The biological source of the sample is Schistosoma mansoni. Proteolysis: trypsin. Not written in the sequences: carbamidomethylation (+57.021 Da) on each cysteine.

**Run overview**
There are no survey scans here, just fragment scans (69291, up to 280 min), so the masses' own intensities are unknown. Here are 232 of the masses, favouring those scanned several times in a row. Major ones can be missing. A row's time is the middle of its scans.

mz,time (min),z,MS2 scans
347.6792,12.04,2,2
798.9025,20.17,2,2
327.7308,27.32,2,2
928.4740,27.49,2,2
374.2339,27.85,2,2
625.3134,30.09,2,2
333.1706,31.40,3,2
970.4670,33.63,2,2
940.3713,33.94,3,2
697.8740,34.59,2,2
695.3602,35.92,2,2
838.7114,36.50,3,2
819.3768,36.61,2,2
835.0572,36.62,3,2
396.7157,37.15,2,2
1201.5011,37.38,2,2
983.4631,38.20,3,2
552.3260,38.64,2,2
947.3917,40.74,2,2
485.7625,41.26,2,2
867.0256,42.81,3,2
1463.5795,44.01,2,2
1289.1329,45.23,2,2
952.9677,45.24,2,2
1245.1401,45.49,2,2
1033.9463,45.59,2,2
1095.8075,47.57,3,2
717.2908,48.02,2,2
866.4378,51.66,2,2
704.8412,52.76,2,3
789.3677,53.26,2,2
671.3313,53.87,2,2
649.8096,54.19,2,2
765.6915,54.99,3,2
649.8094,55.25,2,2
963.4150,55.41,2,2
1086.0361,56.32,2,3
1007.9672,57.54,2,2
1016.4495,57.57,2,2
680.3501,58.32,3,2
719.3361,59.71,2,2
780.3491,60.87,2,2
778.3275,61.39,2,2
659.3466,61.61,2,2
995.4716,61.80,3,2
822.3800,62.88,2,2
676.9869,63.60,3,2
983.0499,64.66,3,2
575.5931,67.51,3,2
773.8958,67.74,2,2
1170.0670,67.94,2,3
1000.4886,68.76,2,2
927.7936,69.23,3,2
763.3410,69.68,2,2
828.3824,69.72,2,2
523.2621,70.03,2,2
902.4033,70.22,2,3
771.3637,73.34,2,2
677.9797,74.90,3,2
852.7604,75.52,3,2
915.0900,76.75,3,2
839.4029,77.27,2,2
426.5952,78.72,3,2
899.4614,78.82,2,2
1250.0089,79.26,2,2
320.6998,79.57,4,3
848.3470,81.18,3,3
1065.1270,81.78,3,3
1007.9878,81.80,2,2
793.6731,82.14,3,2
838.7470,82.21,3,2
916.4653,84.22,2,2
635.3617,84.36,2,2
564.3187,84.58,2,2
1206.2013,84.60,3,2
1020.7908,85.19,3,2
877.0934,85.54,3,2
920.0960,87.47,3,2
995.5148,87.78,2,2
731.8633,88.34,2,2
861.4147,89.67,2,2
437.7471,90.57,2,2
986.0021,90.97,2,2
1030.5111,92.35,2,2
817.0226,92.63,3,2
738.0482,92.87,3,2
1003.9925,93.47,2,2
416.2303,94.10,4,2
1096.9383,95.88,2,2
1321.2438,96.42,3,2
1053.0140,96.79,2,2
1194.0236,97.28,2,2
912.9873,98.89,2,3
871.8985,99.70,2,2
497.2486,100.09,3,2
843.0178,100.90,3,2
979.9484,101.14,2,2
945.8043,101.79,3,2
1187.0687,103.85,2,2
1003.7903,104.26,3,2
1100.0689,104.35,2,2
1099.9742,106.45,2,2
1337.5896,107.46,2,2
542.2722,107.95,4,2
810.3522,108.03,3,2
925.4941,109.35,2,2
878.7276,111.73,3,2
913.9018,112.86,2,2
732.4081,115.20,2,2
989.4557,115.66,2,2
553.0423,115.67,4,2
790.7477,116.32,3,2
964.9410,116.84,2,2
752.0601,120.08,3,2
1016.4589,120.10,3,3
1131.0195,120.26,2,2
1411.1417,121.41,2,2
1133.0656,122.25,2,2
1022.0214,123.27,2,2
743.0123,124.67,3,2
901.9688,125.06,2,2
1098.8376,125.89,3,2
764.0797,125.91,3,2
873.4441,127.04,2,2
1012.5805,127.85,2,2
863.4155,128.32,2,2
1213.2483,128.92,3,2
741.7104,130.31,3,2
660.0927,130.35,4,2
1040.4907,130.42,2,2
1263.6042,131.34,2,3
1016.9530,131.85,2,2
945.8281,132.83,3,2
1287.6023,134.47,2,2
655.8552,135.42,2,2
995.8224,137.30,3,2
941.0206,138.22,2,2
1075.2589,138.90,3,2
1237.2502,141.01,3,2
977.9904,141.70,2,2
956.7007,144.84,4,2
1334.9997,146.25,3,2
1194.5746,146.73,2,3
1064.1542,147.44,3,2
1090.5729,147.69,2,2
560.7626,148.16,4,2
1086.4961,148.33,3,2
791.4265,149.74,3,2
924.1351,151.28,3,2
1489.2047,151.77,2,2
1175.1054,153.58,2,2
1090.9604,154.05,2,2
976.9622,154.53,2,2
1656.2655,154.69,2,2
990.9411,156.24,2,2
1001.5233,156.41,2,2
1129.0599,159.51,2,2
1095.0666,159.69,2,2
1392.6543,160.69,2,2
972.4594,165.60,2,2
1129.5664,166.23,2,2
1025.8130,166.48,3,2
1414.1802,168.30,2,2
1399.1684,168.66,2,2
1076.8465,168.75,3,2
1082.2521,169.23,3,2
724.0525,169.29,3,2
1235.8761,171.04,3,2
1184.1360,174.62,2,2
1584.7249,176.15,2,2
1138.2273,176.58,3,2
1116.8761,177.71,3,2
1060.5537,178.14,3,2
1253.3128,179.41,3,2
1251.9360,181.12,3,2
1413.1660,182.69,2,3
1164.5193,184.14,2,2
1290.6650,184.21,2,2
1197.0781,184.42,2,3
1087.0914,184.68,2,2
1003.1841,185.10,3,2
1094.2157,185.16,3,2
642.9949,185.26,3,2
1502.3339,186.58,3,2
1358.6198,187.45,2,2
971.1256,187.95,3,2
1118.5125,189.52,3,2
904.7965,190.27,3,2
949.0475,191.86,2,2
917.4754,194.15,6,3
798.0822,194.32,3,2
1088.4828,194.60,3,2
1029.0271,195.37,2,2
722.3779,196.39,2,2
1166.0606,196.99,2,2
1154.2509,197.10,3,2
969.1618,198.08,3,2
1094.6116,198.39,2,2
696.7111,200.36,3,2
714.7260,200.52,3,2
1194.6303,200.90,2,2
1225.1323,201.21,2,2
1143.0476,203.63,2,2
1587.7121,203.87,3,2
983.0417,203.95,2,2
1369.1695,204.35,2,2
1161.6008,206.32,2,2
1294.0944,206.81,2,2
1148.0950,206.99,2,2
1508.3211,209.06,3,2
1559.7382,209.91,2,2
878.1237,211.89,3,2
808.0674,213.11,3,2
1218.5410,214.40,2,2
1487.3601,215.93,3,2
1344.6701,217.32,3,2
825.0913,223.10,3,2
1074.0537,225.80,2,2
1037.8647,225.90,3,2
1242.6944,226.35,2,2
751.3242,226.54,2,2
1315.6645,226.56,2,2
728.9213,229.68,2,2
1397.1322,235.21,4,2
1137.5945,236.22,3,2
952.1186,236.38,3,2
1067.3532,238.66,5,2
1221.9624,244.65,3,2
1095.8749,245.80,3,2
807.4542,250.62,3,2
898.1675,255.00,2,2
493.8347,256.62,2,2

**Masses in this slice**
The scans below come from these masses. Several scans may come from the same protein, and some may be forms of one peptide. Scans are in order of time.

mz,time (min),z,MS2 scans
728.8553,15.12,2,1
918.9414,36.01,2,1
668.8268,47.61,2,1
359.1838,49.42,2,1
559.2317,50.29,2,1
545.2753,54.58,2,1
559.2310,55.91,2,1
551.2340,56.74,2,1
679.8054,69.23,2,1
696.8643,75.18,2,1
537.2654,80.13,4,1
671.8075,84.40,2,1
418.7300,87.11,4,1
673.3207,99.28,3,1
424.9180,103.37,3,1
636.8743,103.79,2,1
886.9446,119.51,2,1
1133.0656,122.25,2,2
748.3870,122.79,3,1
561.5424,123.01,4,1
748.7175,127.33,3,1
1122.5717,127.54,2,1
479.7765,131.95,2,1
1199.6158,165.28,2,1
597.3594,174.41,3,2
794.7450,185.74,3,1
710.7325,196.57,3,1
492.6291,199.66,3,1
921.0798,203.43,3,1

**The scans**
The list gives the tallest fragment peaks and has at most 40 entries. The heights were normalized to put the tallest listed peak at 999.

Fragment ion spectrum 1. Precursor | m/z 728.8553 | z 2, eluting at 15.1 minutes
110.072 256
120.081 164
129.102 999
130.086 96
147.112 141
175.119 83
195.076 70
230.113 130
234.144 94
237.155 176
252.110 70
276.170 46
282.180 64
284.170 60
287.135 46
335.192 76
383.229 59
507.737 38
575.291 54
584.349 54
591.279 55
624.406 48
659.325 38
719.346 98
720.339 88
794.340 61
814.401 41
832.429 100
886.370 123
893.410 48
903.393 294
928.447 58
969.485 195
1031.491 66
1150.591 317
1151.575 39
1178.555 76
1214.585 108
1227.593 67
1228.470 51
Proposed peptides:
1) TQGEINHNEVTSK | firm
Protein: Pcd6 interacting protein-related (A0A3Q0KIV8)
Identified fragments: y1 +K at 147.112, y2 +S at 234.144, y3 +T at 335.192, y7 at 814.401, y8 +N at 928.447, y11 +GEI at 1227.593, b2 +TQ at 230.113, b3 +G at 287.135, y1-H2O at 129.102, y1-NH3 at 130.086, precursor-NH3^2 at 720.339, imm. H at 110.072
Likely interfering peptide: KLPM(ox)HLQSSQNR (2+), giving y1 at 175.119, y5 at 591.279, y6 at 719.346, y7 at 832.429, y8 at 969.485

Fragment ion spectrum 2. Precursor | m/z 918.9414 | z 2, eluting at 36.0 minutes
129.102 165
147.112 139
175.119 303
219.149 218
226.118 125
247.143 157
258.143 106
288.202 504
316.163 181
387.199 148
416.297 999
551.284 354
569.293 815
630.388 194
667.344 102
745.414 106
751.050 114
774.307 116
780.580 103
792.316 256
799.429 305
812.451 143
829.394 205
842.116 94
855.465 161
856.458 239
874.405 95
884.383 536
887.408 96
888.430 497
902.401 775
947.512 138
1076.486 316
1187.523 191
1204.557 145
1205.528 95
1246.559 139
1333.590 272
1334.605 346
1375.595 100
Proposed peptides:
1) VFSAVEQTEGN(deam)RGNAEK | tentative
2) VFSAVEQTEGNRGN(deam)AEK | speculative
Protein: 14-3-3 epsilon (Q9U491), if the peptide is right
Identified fragments for the first candidate: y1 +K at 147.112, y10 at 1076.486, y11 +Q at 1204.557, y12 +E at 1333.590, b2 +VF at 247.143, y1-H2O at 129.102, y2-H2O at 258.143, y8-NH3 at 829.394, y11-NH3 at 1187.523, b3-H2O at 316.163, b4-H2O at 387.199, a2 at 219.149, y12 M+1 at 1334.605

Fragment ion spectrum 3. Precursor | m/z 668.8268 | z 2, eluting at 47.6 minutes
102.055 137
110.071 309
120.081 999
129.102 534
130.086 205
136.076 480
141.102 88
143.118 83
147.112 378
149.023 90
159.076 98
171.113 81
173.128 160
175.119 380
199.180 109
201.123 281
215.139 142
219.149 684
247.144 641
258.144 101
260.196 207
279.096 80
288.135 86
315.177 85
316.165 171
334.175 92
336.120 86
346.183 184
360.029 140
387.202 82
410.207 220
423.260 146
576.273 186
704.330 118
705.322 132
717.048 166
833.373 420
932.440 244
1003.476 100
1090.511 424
Proposed peptides:
1) VFSAVEQTEGNR | firm
Protein: 14-3-3 epsilon (Q9U491)
Identified fragments: y1 +R at 175.119, y3 +GN at 346.183, y5 +TE at 576.273, y6 +Q at 704.330, y7 +E at 833.373, y8 +V at 932.440, y9 +A at 1003.476, y10 +S at 1090.511, b2 +VF at 247.144, b3 +S at 334.175, b3-H2O at 316.165, b4-H2O at 387.202, a2 at 219.149, internal-AV-CO at 143.118, internal-SA at 159.076, internal-AV at 171.113, internal-SAV at 258.144, imm. E at 102.055, imm. F at 120.081

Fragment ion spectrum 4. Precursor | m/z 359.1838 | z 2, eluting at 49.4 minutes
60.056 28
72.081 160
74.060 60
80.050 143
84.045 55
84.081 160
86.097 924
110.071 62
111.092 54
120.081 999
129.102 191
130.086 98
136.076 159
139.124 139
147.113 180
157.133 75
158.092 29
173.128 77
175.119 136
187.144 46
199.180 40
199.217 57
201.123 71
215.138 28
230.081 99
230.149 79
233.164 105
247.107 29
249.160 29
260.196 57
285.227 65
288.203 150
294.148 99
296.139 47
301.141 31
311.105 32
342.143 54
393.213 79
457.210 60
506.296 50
Proposed peptides: unassigned

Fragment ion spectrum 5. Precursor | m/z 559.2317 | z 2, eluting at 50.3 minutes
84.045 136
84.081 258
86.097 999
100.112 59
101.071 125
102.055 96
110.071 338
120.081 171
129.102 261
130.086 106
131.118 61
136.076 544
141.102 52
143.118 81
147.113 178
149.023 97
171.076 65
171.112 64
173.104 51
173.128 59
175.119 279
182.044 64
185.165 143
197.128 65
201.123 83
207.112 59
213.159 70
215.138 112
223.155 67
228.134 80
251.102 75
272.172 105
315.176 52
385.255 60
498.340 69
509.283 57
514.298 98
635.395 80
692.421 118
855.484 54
Proposed peptides:
1) YDEM(ox)VDAMK | tentative
2) YDEMVDAM(ox)K | speculative
Protein: 14-3-3 epsilon (Q9U491), if the peptide is right
Identified fragments for the first candidate: y1 +K at 147.113, y1-H2O at 129.102, y1-NH3 at 130.086, a2 at 251.102, imm. E-H2O at 84.045, imm. K-NH3 at 84.081, imm. E at 102.055, imm. Y at 136.076
Likely interfering peptide: DM(ox)YGHILPR (2+), giving y1 at 175.119, y2 at 272.172, y3 at 385.255, y4 at 498.340, y5 at 635.395, y6 at 692.421, y7 at 855.484

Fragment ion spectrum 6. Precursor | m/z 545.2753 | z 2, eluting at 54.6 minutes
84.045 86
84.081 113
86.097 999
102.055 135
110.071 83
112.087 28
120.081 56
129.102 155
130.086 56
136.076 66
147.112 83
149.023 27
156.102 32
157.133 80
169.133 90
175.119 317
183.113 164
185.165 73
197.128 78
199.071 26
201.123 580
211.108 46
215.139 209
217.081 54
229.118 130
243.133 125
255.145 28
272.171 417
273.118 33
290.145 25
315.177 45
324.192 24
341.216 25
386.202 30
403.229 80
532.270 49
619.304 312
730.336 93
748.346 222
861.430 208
Proposed peptides:
1) EVLESELDR | firm
Protein: 14-3-3 epsilon (Q9U491)
Identified fragments: y1 +R at 175.119, y2 +D at 290.145, y3 +L at 403.229, y4 +E at 532.270, y5 +S at 619.304, y6 +E at 748.346, y7 +L at 861.430, b2 +EV at 229.118, y2-NH3 at 273.118, y3-NH3 at 386.202, y6-H2O at 730.336, b2-H2O at 211.108, b3-H2O at 324.192, a1 at 102.055, a2 at 201.123, internal-ES-H2O at 199.071, internal-LE-CO at 215.139, internal-ES at 217.081, internal-LE at 243.133, imm. E-H2O at 84.045, imm. L/I at 86.097, imm. R-NH3 at 112.087

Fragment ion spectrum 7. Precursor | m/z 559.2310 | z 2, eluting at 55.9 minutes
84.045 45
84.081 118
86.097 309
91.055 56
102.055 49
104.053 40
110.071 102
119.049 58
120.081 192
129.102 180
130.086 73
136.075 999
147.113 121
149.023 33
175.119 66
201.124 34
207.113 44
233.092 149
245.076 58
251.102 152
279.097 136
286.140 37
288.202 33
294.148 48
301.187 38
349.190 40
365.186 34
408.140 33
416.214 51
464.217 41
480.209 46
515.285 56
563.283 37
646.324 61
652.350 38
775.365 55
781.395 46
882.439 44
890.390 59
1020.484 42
Proposed peptides:
1) YDEM(ox)VDAMK | fair
2) YDEMVDAM(ox)K | speculative
Protein: 14-3-3 epsilon (Q9U491)
Identified fragments for the first candidate: y1 +K at 147.113, y3 +AM at 349.190, y4 +D at 464.217, y5 +V at 563.283, b2 +YD at 279.097, b3 +E at 408.140, y1-H2O at 129.102, y1-NH3 at 130.086, y6-CH4SO at 646.324, y7-CH4SO at 775.365, y8-CH4SO at 890.390, a2 at 251.102, internal-DE at 245.076, internal-VDA at 286.140, imm. E-H2O at 84.045, imm. K-NH3 at 84.081, imm. E at 102.055, imm. M at 104.053, imm. Y at 136.075

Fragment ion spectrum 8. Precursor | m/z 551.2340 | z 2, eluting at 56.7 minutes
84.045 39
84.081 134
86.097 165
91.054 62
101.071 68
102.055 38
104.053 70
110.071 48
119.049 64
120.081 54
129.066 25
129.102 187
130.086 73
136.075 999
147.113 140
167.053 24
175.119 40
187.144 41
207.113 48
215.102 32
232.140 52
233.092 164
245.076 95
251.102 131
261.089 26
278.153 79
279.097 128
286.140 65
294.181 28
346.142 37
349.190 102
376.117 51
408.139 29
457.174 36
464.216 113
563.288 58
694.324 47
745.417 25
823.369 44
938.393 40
Proposed peptides:
1) YDEMVDAMK | firm
Protein: 14-3-3 epsilon (Q9U491)
Identified fragments: y1 +K at 147.113, y2 +M at 278.153, y3 +A at 349.190, y4 +D at 464.216, y5 +V at 563.288, y6 +M at 694.324, y7 +E at 823.369, y8 +D at 938.393, b2 +YD at 279.097, b3 +E at 408.139, y1-H2O at 129.102, y1-NH3 at 130.086, b2-H2O at 261.089, a2 at 251.102, internal-VD at 215.102, internal-DE at 245.076, internal-VDA at 286.140, internal-MVD at 346.142, internal-DEM at 376.117, imm. E-H2O at 84.045, imm. K-NH3 at 84.081, imm. E at 102.055, imm. M at 104.053, imm. Y at 136.075

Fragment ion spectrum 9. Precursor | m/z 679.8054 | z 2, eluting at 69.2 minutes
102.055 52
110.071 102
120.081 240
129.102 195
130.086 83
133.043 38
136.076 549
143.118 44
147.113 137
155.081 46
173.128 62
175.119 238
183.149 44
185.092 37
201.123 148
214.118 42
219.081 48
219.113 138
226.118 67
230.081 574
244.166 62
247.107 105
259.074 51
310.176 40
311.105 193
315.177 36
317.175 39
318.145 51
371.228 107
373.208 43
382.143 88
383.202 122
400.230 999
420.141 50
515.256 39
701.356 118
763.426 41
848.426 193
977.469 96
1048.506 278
Proposed peptides:
1) YM(ox)AEFSVDPQR | firm
Protein: 14-3-3 epsilon (Q9U491)
Identified fragments: y1 +R at 175.119, y3 +PQ at 400.230, y4 +D at 515.256, y6 +SV at 701.356, y7 +F at 848.426, y8 +E at 977.469, y9 +A at 1048.506, b2 +YM(ox) at 311.105, b3 +A at 382.143, y3-NH3 at 383.202, b2-CH4SO at 247.107, b3-CH4SO at 318.145, internal-M(ox)A at 219.081, internal-PQ at 226.118, imm. E at 102.055, imm. F at 120.081, imm. Y at 136.076

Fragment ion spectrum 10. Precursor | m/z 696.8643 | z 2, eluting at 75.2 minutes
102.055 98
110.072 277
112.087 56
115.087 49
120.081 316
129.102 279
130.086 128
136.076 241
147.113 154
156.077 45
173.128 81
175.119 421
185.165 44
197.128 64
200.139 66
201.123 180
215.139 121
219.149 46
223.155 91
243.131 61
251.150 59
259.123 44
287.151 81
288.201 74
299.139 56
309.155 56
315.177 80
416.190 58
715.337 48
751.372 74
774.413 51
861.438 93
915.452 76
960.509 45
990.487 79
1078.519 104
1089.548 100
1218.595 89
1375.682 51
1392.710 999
Proposed peptides:
1) FREVLESELDR | good
Protein: 14-3-3 epsilon (Q9U491)
Identified fragments: y1 +R at 175.119, y8 at 960.509, y9 +E at 1089.548, b6 at 774.413, b7 +S at 861.438, b8 +E at 990.487, b10 +LD at 1218.595, b2-NH3 at 287.151, b3-NH3 at 416.190, precursor at 1392.710, imm. E at 102.055, imm. R-NH3 at 112.087, imm. F at 120.081

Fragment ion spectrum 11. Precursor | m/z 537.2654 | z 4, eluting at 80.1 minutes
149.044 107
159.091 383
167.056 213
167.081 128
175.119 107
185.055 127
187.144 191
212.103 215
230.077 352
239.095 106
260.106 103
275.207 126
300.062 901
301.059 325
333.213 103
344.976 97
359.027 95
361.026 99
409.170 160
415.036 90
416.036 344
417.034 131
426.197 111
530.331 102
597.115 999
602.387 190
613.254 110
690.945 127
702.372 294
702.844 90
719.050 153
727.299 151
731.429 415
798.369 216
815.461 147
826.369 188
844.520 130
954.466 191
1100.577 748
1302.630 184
Proposed peptides:
1) DNLTLWTSDPERDDNVKK | tentative
Protein: 14-3-3 epsilon (Q9U491), if the peptide is right
Identified fragments: y2 +KK at 275.207, y9 at 1100.577, y11 +SD at 1302.630, b2 +DN at 230.077, b4-H2O at 426.197, internal-PERDD at 613.254, internal-PERDDN at 727.299, imm. W at 159.091

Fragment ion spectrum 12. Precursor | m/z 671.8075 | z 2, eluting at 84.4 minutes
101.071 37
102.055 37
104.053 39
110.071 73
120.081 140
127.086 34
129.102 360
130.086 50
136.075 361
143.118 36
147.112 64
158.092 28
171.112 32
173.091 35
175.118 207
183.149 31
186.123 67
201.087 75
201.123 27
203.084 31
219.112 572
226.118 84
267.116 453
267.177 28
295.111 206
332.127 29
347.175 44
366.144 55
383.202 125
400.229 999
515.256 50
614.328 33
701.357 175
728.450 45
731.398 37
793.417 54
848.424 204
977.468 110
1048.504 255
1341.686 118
Relative to scan 9, the neutral mass is about 16.00 Da lighter. Shared peaks include scan 9's y1, y3, y4, y6, y7, y8 and y9. Shifted by that mass: that scan's b2 to 295.111, b3 to 366.144.
Proposed peptides:
1) YMAEFSVDPQR | firm
Protein: 14-3-3 epsilon (Q9U491)
Identified fragments: y1 +R at 175.118, y3 +PQ at 400.229, y4 +D at 515.256, y5 +V at 614.328, y6 +S at 701.357, y7 +F at 848.424, y8 +E at 977.468, y9 +A at 1048.504, b2 +YM at 295.111, b3 +A at 366.144, y1-NH3 at 158.092, y3-NH3 at 383.202, a2 at 267.116, internal-AE-CO at 173.091, internal-AE at 201.087, internal-MA at 203.084, internal-PQ at 226.118, internal-MAE at 332.127, imm. Q at 101.071, imm. E at 102.055, imm. M at 104.053, imm. F at 120.081, imm. Y at 136.075

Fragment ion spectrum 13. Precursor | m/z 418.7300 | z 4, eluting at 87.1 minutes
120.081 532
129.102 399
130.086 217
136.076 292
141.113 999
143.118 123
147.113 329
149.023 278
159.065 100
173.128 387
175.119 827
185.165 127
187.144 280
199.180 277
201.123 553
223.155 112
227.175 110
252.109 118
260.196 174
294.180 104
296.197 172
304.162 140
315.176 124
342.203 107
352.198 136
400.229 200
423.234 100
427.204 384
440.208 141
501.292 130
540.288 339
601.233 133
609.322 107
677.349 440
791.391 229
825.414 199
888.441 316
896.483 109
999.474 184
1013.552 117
Proposed peptides:
1) LSILDIQPNHIHDR at M+1 | firm
Protein: Fructose-1,6-bisphosphatase isozyme 2 (G4VML1)
Identified fragments: y1 +R at 175.119, y3 +HD at 427.204, y4 +I at 540.288, y5 +H at 677.349, y6 +N at 791.391, y7 +P at 888.441, b2 +LS at 201.123, y8-NH3 at 999.474, b3-H2O at 296.197, a2 at 173.128, internal-ILD at 342.203

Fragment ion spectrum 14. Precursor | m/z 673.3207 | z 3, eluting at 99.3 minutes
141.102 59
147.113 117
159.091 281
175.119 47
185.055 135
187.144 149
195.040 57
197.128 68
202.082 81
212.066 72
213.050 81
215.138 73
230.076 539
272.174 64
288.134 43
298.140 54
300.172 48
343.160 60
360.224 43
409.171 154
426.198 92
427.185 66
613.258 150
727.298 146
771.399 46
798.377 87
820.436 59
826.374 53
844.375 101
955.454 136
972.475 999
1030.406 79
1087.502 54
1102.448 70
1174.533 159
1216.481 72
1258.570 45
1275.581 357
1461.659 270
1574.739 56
Proposed peptides:
1) DNLTLWTSDPERDDNVK | firm
Protein: 14-3-3 epsilon (Q9U491)
Identified fragments: y1 +K at 147.113, y3 +NV at 360.224, y8 at 972.475, y9 +D at 1087.502, y10 +S at 1174.533, y11 +T at 1275.581, y12 +W at 1461.659, y13 +L at 1574.739, b2 +DN at 230.076, b3 +L at 343.160, y8-NH3 at 955.454, b2-H2O at 212.066, b2-NH3 at 213.050, b4-H2O at 426.198, b4-NH3 at 427.185, a2 at 202.082, internal-LT-CO at 187.144, internal-LT-H2O at 197.128, internal-LT at 215.138, internal-LW-CO at 272.174, internal-WT at 288.134, internal-LW at 300.172, internal-PERDD at 613.258, internal-PERDDN at 727.298, imm. W at 159.091

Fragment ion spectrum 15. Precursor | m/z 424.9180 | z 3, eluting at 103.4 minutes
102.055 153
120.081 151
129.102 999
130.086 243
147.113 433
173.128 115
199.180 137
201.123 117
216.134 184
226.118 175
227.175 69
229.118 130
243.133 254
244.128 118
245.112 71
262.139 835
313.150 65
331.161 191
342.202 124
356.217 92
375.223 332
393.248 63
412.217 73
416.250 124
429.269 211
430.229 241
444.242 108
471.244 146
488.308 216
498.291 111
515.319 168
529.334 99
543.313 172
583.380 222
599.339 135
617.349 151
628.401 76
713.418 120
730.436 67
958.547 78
Proposed peptides:
1) VSKDILELIDK | firm
Protein: 14-3-3 epsilon (Q9U491)
Identified fragments: y1 +K at 147.113, y2 +D at 262.139, y3 +I at 375.223, y4 +L at 488.308, y5 +E at 617.349, y6 +L at 730.436, y8 +DI at 958.547, b4 at 430.229, b5 +I at 543.313, y1-H2O at 129.102, y1-NH3 at 130.086, y2-H2O at 244.128, y2-NH3 at 245.112, y5-H2O at 599.339, b4-H2O at 412.217, a5 at 515.319, internal-IL-CO at 199.180, internal-DI-CO at 201.123, internal-SK at 216.134, internal-IL at 227.175, internal-DI at 229.118, internal-LE at 243.133, internal-SKD-H2O at 313.150, internal-SKD at 331.161, internal-DIL at 342.202, internal-ILE at 356.217, internal-SKDI at 444.242, internal-DILE at 471.244, imm. E at 102.055

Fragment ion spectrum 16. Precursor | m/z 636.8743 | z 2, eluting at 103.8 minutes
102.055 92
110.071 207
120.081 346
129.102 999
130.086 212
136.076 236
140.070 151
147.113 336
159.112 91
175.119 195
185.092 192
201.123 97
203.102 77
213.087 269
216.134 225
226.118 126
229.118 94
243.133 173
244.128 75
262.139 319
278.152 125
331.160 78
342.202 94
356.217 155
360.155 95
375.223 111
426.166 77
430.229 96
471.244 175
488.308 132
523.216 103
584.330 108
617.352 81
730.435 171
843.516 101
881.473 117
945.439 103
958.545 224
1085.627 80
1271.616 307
The same neutral mass as scan 15, at another charge and at about the same time. Shared peaks include that scan's b4, y1, y2, y3, y4, y5, y6 and y8.
Proposed peptides:
1) VSKDILELIDK | firm
Protein: 14-3-3 epsilon (Q9U491)
Identified fragments: y1 +K at 147.113, y2 +D at 262.139, y3 +I at 375.223, y4 +L at 488.308, y5 +E at 617.352, y6 +L at 730.435, y7 +I at 843.516, y8 +D at 958.545, b4 at 430.229, y1-H2O at 129.102, y1-NH3 at 130.086, y2-H2O at 244.128, a2 at 159.112, internal-SKD at 331.160, internal-DIL at 342.202, internal-ILE at 356.217, internal-DILE at 471.244, imm. E at 102.055

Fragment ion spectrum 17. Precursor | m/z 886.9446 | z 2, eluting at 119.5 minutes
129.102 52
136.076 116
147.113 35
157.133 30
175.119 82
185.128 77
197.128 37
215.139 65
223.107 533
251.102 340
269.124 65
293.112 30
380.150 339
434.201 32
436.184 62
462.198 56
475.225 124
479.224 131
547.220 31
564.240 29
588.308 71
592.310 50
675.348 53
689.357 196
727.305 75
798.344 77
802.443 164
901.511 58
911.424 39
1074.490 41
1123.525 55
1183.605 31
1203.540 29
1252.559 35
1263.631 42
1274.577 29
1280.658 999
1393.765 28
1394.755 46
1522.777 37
Proposed peptides: no peptide assigned

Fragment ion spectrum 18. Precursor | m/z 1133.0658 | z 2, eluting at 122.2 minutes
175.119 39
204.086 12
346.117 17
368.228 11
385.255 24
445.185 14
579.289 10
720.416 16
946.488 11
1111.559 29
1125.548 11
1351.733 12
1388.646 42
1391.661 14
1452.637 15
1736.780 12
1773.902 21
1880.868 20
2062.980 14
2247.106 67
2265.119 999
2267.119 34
Proposed peptides:
1) AYQEASEIAATQLFPTHPIR plus a sodium ion in place of a proton (+21.982 Da), site not determined | tentative
Protein: 14-3-3 epsilon (Q9U491), if the peptide is right
Identified fragments: y1 +R at 175.119, y3 +PI at 385.255, y6 +PTH at 720.416, y12 at 1351.733, y16 at 1773.902, b17 at 1880.868, y3-NH3 at 368.228, precursor at 2265.119

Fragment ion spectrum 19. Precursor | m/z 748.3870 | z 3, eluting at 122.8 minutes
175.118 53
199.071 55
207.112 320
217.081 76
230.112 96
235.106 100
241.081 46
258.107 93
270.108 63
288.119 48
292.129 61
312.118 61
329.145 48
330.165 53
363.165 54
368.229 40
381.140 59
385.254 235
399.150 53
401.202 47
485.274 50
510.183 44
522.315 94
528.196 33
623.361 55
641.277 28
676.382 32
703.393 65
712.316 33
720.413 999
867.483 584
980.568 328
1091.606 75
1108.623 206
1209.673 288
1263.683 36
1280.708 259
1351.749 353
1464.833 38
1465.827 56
Proposed peptides:
1) AYQEASEIAATQLFPTHPIR | firm
Protein: 14-3-3 epsilon (Q9U491)
Identified fragments: y1 +R at 175.118, y3 +PI at 385.254, y4 +H at 522.315, y5 +T at 623.361, y6 +P at 720.413, y7 +F at 867.483, y8 +L at 980.568, y9 +Q at 1108.623, y10 +T at 1209.673, y11 +A at 1280.708, y12 +A at 1351.749, y12^2 at 676.382, y13 +I at 1464.833, b2 +AY at 235.106, b3 +Q at 363.165, y3-NH3 at 368.229, y6-NH3 at 703.393, y9-NH3 at 1091.606, y11-NH3 at 1263.683, a2 at 207.112, internal-SE-H2O at 199.071, internal-SE at 217.081, internal-TQ at 230.112, internal-QE at 258.107, internal-EAS-H2O at 270.108, internal-EAS at 288.119, internal-YQ at 292.129, internal-QEA at 329.145, internal-SEI at 330.165, internal-ASEI at 401.202, y13 M+1 at 1465.827

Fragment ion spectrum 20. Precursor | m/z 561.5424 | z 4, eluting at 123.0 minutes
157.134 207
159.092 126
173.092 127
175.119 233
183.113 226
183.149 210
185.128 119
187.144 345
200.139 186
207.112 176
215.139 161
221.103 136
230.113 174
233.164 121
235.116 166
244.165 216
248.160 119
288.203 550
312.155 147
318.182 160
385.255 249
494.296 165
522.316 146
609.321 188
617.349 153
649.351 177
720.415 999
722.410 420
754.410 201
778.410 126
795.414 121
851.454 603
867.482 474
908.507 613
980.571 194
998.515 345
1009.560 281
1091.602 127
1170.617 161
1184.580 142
Same neutral mass as scan 19, at another charge and at about the same time. Recurring here: scan 19's y1, y3, y4, y6, y7 and y8.
Proposed peptides:
1) AYQEASEIAATQLFPTHPIR | good
Protein: 14-3-3 epsilon (Q9U491)
Identified fragments: y1 +R at 175.119, y2 +I at 288.203, y3 +P at 385.255, y4 +H at 522.316, y6 +PT at 720.415, y7 +F at 867.482, y8 +L at 980.571, y9-NH3 at 1091.602, a2 at 207.112

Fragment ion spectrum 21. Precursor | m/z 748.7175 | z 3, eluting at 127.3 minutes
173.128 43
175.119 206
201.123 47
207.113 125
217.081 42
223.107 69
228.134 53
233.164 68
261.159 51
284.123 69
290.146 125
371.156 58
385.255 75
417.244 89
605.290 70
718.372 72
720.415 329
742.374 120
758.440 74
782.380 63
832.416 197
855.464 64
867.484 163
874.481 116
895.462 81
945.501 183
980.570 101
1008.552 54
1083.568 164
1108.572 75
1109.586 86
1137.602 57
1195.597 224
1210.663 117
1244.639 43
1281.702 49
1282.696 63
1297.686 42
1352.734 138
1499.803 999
Compared with scan 20, the neutral mass is about 0.99 Da heavier. Shared peaks include scan 20's y1, y3, y6, y7 and y8.
Proposed peptides:
1) AYQEASEIAATQ(deam)LFPTHPIR | good
Protein: 14-3-3 epsilon (Q9U491)
Identified fragments: y1 +R at 175.119, y3 +PI at 385.255, y6 +PTH at 720.415, y7 +F at 867.484, y8 +L at 980.570, y10 +TQ(deam) at 1210.663, y11 +A at 1281.702, y12 +A at 1352.734, a2 at 207.113, y11 M+1 at 1282.696

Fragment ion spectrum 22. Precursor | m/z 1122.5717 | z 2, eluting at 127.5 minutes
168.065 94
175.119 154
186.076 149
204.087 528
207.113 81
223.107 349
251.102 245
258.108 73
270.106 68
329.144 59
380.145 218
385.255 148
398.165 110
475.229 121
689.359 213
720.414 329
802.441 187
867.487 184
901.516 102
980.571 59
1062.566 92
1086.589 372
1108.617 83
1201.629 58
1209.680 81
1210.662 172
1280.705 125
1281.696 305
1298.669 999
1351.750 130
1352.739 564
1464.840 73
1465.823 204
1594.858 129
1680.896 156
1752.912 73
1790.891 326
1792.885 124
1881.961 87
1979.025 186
Same neutral mass as scan 21, in a different charge state and at about the same time. Shared peaks include that scan's y1, y3, y6, y7, y8, y10, y11 and y12.
Proposed peptides:
1) AYQEASEIAATQ(deam)LFPTHPIR | tentative
2) AYQEASEIAATQLFPTHPIR at M+1 | speculative
Protein: 14-3-3 epsilon (Q9U491), if the peptide is right
Identified fragments for the first candidate: y1 +R at 175.119, y3 +PI at 385.255, y6 +PTH at 720.414, y7 +F at 867.487, y8 +L at 980.571, y10 +TQ(deam) at 1210.662, y11 +A at 1281.696, y12 +A at 1352.739, y13 +I at 1465.823, y14 +E at 1594.858, y16 +AS at 1752.912, y17 +E at 1881.961, a2 at 207.113, internal-QEA at 329.144

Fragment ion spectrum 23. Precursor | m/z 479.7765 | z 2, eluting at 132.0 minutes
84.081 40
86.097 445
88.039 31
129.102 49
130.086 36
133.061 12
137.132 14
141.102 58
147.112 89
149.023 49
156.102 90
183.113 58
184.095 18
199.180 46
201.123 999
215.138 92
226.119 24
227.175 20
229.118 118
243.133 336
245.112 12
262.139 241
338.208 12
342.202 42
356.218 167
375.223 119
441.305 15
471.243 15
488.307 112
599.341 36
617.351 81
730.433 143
Against scan 15, the neutral mass is about 314.19 Da lighter. Recurring here: scan 15's y1, y2, y3, y4, y5 and y6. Moved by the same mass: that scan's b5 to 229.118 (b2 here).
Proposed peptides:
1) DILELIDK | firm
Protein: 14-3-3 epsilon (Q9U491)
Identified fragments: y1 +K at 147.112, y2 +D at 262.139, y3 +I at 375.223, y4 +L at 488.307, y5 +E at 617.351, y6 +L at 730.433, b2 +DI at 229.118, b3 +L at 342.202, b4 +E at 471.243, y1-H2O at 129.102, y1-NH3 at 130.086, y2-NH3 at 245.112, y5-H2O at 599.341, a1 at 88.039, a2 at 201.123, internal-IL-CO at 199.180, internal-LE-CO at 215.138, internal-IL at 227.175, internal-LE at 243.133, internal-ILE-H2O at 338.208, internal-ILE at 356.218, imm. K-NH3 at 84.081, imm. L/I at 86.097

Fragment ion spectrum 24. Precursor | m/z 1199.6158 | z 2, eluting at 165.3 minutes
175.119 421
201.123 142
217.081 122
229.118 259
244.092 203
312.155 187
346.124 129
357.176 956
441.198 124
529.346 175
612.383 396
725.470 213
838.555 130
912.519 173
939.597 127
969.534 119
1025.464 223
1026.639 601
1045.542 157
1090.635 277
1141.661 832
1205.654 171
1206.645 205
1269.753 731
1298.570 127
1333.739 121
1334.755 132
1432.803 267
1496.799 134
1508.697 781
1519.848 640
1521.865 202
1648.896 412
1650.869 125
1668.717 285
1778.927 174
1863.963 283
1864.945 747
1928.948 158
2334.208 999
Proposed peptides:
1) LDQLSEESYKDSTLIM(ox)QLLR | good
Protein: 14-3-3 epsilon (Q9U491)
Identified fragments: y1 +R at 175.119, y4 +QLL at 529.346, y9 at 1090.635, y10 +D at 1205.654, y11 +K at 1333.739, y12 +Y at 1496.799, y16 at 1928.948, b2 +LD at 229.118, b3 +Q at 357.176, y5-CH4SO at 612.383, y6-CH4SO at 725.470, y8-CH4SO at 939.597, y10-CH4SO at 1141.661, y11-CH4SO at 1269.753, y13-CH4SO at 1519.848, y14-CH4SO at 1648.896, a2 at 201.123, internal-SEE at 346.124

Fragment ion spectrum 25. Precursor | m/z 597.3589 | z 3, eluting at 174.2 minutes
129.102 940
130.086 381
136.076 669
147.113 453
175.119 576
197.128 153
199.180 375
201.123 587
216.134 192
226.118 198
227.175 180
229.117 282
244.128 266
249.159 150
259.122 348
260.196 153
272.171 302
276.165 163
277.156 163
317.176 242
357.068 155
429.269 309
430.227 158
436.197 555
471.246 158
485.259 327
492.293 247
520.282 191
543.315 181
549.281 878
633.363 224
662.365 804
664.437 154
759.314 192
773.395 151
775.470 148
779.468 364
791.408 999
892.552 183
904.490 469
Relative to scan 16, the neutral mass is about 517.32 Da heavier. The peaks in common include that scan's b4 and y1. Shifted by that mass: that scan's y2 to 779.468 (y6 here), y3 to 892.552 (y7 here).
Proposed peptides:
1) VSKDILELIDKYLIK | firm
Protein: 14-3-3 epsilon (Q9U491)
Identified fragments: y1 +K at 147.113, y2 +I at 260.196, y5 +KYL at 664.437, y6 +D at 779.468, y7 +I at 892.552, b4 at 430.227, b5 +I at 543.315, y1-H2O at 129.102, y1-NH3 at 130.086, imm. Y at 136.076

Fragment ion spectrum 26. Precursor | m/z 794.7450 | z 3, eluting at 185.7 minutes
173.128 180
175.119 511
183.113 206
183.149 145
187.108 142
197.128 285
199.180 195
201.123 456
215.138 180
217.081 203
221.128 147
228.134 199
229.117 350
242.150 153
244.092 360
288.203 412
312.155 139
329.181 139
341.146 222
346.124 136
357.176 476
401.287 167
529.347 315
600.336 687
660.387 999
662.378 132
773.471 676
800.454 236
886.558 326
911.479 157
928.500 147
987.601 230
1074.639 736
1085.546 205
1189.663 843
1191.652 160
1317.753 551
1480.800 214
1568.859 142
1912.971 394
Relative to scan 24, this peptide measures about 16.00 Da lighter. The peaks in common include that scan's b2, b3, y1 and y4. Moved by the same mass: scan 24's y9 to 1074.639, y10 to 1189.663, y11 to 1317.753, y12 to 1480.800, y16 to 1912.971.
Proposed peptides:
1) LDQLSEESYKDSTLIMQLLR | firm
Protein: 14-3-3 epsilon (Q9U491)
Identified fragments: y1 +R at 175.119, y2 +L at 288.203, y3 +L at 401.287, y4 +Q at 529.347, y5 +M at 660.387, y6 +I at 773.471, y7 +L at 886.558, y8 +T at 987.601, y9 +S at 1074.639, y10 +D at 1189.663, y11 +K at 1317.753, y12 +Y at 1480.800, y16 at 1912.971, b2 +LD at 229.117, b3 +Q at 357.176, a2 at 201.123, a3 at 329.181, internal-TL-H2O at 197.128, internal-TL at 215.138, internal-SE at 217.081, internal-QL at 242.150, internal-DQ at 244.092, internal-SEE at 346.124

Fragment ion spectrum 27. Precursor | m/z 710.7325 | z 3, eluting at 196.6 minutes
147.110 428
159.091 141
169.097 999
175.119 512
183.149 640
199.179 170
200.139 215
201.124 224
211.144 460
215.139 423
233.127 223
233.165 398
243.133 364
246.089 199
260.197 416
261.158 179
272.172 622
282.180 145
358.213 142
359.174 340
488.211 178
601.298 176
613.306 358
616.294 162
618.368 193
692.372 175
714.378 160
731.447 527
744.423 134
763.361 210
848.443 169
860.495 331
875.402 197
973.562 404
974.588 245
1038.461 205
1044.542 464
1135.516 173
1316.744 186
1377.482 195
Proposed peptides:
1) APIFLGSKDDIIELMNIIK | firm
Protein: Fructose-1,6-bisphosphatase isozyme 2 (G4VML1)
Identified fragments: y1 +K at 147.110, y2 +I at 260.197, y5 +MNI at 618.368, y6 +L at 731.447, y7 +E at 860.495, y8 +I at 973.562, b2 +AP at 169.097, b3 +I at 282.180, b10 at 1044.542, internal-PIF at 358.213, internal-LMN at 359.174

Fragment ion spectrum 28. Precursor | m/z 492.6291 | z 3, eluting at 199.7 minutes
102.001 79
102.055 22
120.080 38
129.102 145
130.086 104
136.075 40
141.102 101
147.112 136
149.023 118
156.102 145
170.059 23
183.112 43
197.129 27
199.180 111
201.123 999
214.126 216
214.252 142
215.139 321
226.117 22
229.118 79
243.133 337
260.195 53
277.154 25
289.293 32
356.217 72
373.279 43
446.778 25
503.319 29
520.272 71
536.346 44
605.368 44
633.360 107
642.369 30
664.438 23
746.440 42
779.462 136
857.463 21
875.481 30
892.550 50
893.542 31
Relative to scan 25, the neutral mass is about 314.19 Da lighter. Recurring here: that scan's y1, y2, y5, y6 and y7. Shifted by that mass: scan 25's b5 to 229.118 (b2 here).
Proposed peptides:
1) DILELIDKYLIK | firm
Protein: 14-3-3 epsilon (Q9U491)
Identified fragments: y1 +K at 147.112, y2 +I at 260.195, y3 +L at 373.279, y4 +Y at 536.346, y5 +K at 664.438, y6 +D at 779.462, y7 +I at 892.550, y7^2 at 446.778, y8^2 +L at 503.319, b2 +DI at 229.118, y1-H2O at 129.102, y1-NH3 at 130.086, a2 at 201.123, internal-LE-CO at 215.139, internal-LE at 243.133, internal-YL at 277.154, internal-ILE at 356.217, internal-IDKY at 520.272, imm. E at 102.055, imm. Y at 136.075

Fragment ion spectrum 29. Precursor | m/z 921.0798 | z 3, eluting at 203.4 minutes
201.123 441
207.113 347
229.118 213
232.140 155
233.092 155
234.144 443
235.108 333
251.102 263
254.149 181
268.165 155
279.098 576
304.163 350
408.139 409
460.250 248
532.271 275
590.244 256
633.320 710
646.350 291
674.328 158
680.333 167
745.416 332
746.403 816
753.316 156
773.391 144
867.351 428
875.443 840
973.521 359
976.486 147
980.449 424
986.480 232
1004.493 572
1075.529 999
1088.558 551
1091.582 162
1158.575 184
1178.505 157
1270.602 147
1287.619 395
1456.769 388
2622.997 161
Proposed peptides:
1) YDEMVDAMKEVVEM(ox)AEELTVEER | tentative
2) YDEMVDAM(ox)KEVVEMAEELTVEER | speculative
3) YDEM(ox)VDAMKEVVEMAEELTVEER | speculative
Protein: 14-3-3 epsilon (Q9U491)
Identified fragments for the first candidate: y2 +ER at 304.163, y4 +VE at 532.271, y5 +T at 633.320, y6 +L at 746.403, y7 +E at 875.443, y8 +E at 1004.493, y9 +A at 1075.529, b2 +YD at 279.098, b3 +E at 408.139, y8-H2O at 986.480, a2 at 251.102, internal-TV at 201.123, internal-EV at 229.118

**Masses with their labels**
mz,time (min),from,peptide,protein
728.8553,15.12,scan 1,TQGEINHNEVTSK,Pcd6 interacting protein-related (A0A3Q0KIV8)
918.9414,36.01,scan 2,VFSAVEQTEGN(deam)RGNAEK (uncertain),"14-3-3 epsilon (Q9U491), if the peptide is right"
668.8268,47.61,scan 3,VFSAVEQTEGNR,14-3-3 epsilon (Q9U491)
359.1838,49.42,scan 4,not assigned,-
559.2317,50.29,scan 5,YDEM(ox)VDAMK (only a guess),"14-3-3 epsilon (Q9U491), if the peptide is right"
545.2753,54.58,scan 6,EVLESELDR,14-3-3 epsilon (Q9U491)
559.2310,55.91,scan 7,YDEM(ox)VDAMK (site uncertain),14-3-3 epsilon (Q9U491)
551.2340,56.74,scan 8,YDEMVDAMK,14-3-3 epsilon (Q9U491)
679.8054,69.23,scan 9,YM(ox)AEFSVDPQR,14-3-3 epsilon (Q9U491)
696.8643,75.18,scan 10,FREVLESELDR,14-3-3 epsilon (Q9U491)
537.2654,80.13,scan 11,DNLTLWTSDPERDDNVKK (uncertain),"14-3-3 epsilon (Q9U491), if the peptide is right"
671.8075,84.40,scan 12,YMAEFSVDPQR,14-3-3 epsilon (Q9U491)
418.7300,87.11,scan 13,LSILDIQPNHIHDR at M+1,"Fructose-1,6-bisphosphatase isozyme 2 (G4VML1)"
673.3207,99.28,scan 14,DNLTLWTSDPERDDNVK,14-3-3 epsilon (Q9U491)
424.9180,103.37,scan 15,VSKDILELIDK,14-3-3 epsilon (Q9U491)
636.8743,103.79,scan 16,VSKDILELIDK,14-3-3 epsilon (Q9U491)
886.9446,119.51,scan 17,not assigned,-
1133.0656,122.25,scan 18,AYQEASEIAATQLFPTHPIR with a sodium ion in place of a proton (+21.982 Da); the site is not settled (only a guess),"14-3-3 epsilon (Q9U491), if the peptide is right"
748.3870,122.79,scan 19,AYQEASEIAATQLFPTHPIR,14-3-3 epsilon (Q9U491)
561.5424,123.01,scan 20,AYQEASEIAATQLFPTHPIR,14-3-3 epsilon (Q9U491)
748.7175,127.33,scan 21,AYQEASEIAATQ(deam)LFPTHPIR,14-3-3 epsilon (Q9U491)
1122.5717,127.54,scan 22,AYQEASEIAATQ(deam)LFPTHPIR (uncertain),"14-3-3 epsilon (Q9U491), if the peptide is right"
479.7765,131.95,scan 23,DILELIDK,14-3-3 epsilon (Q9U491)
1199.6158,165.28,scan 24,LDQLSEESYKDSTLIM(ox)QLLR,14-3-3 epsilon (Q9U491)
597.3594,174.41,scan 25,VSKDILELIDKYLIK,14-3-3 epsilon (Q9U491)
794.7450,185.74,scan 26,LDQLSEESYKDSTLIMQLLR,14-3-3 epsilon (Q9U491)
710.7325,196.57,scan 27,APIFLGSKDDIIELMNIIK,"Fructose-1,6-bisphosphatase isozyme 2 (G4VML1)"
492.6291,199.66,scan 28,DILELIDKYLIK,14-3-3 epsilon (Q9U491)
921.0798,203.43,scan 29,YDEMVDAMKEVVEM(ox)AEELTVEER (site uncertain),14-3-3 epsilon (Q9U491)

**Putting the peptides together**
- Scans 3, 6, 7, 8, 9, 10, 12, 14, 15, 16, 19, 20, 21, 23, 24, 25, 26, 28 and 29: 13 peptides of 14-3-3 epsilon (Q9U491). These scans cover residues 20-42, 62-73, 85-110, 131-141, 151-170 and 206-242 of its 249 residues. Scans 2, 5, 11, 18 and 22 may belong here too.
- Scans 13 and 27: 2 peptides of Fructose-1,6-bisphosphatase isozyme 2 (G4VML1). These scans cover residues 304-336 of its 342 residues.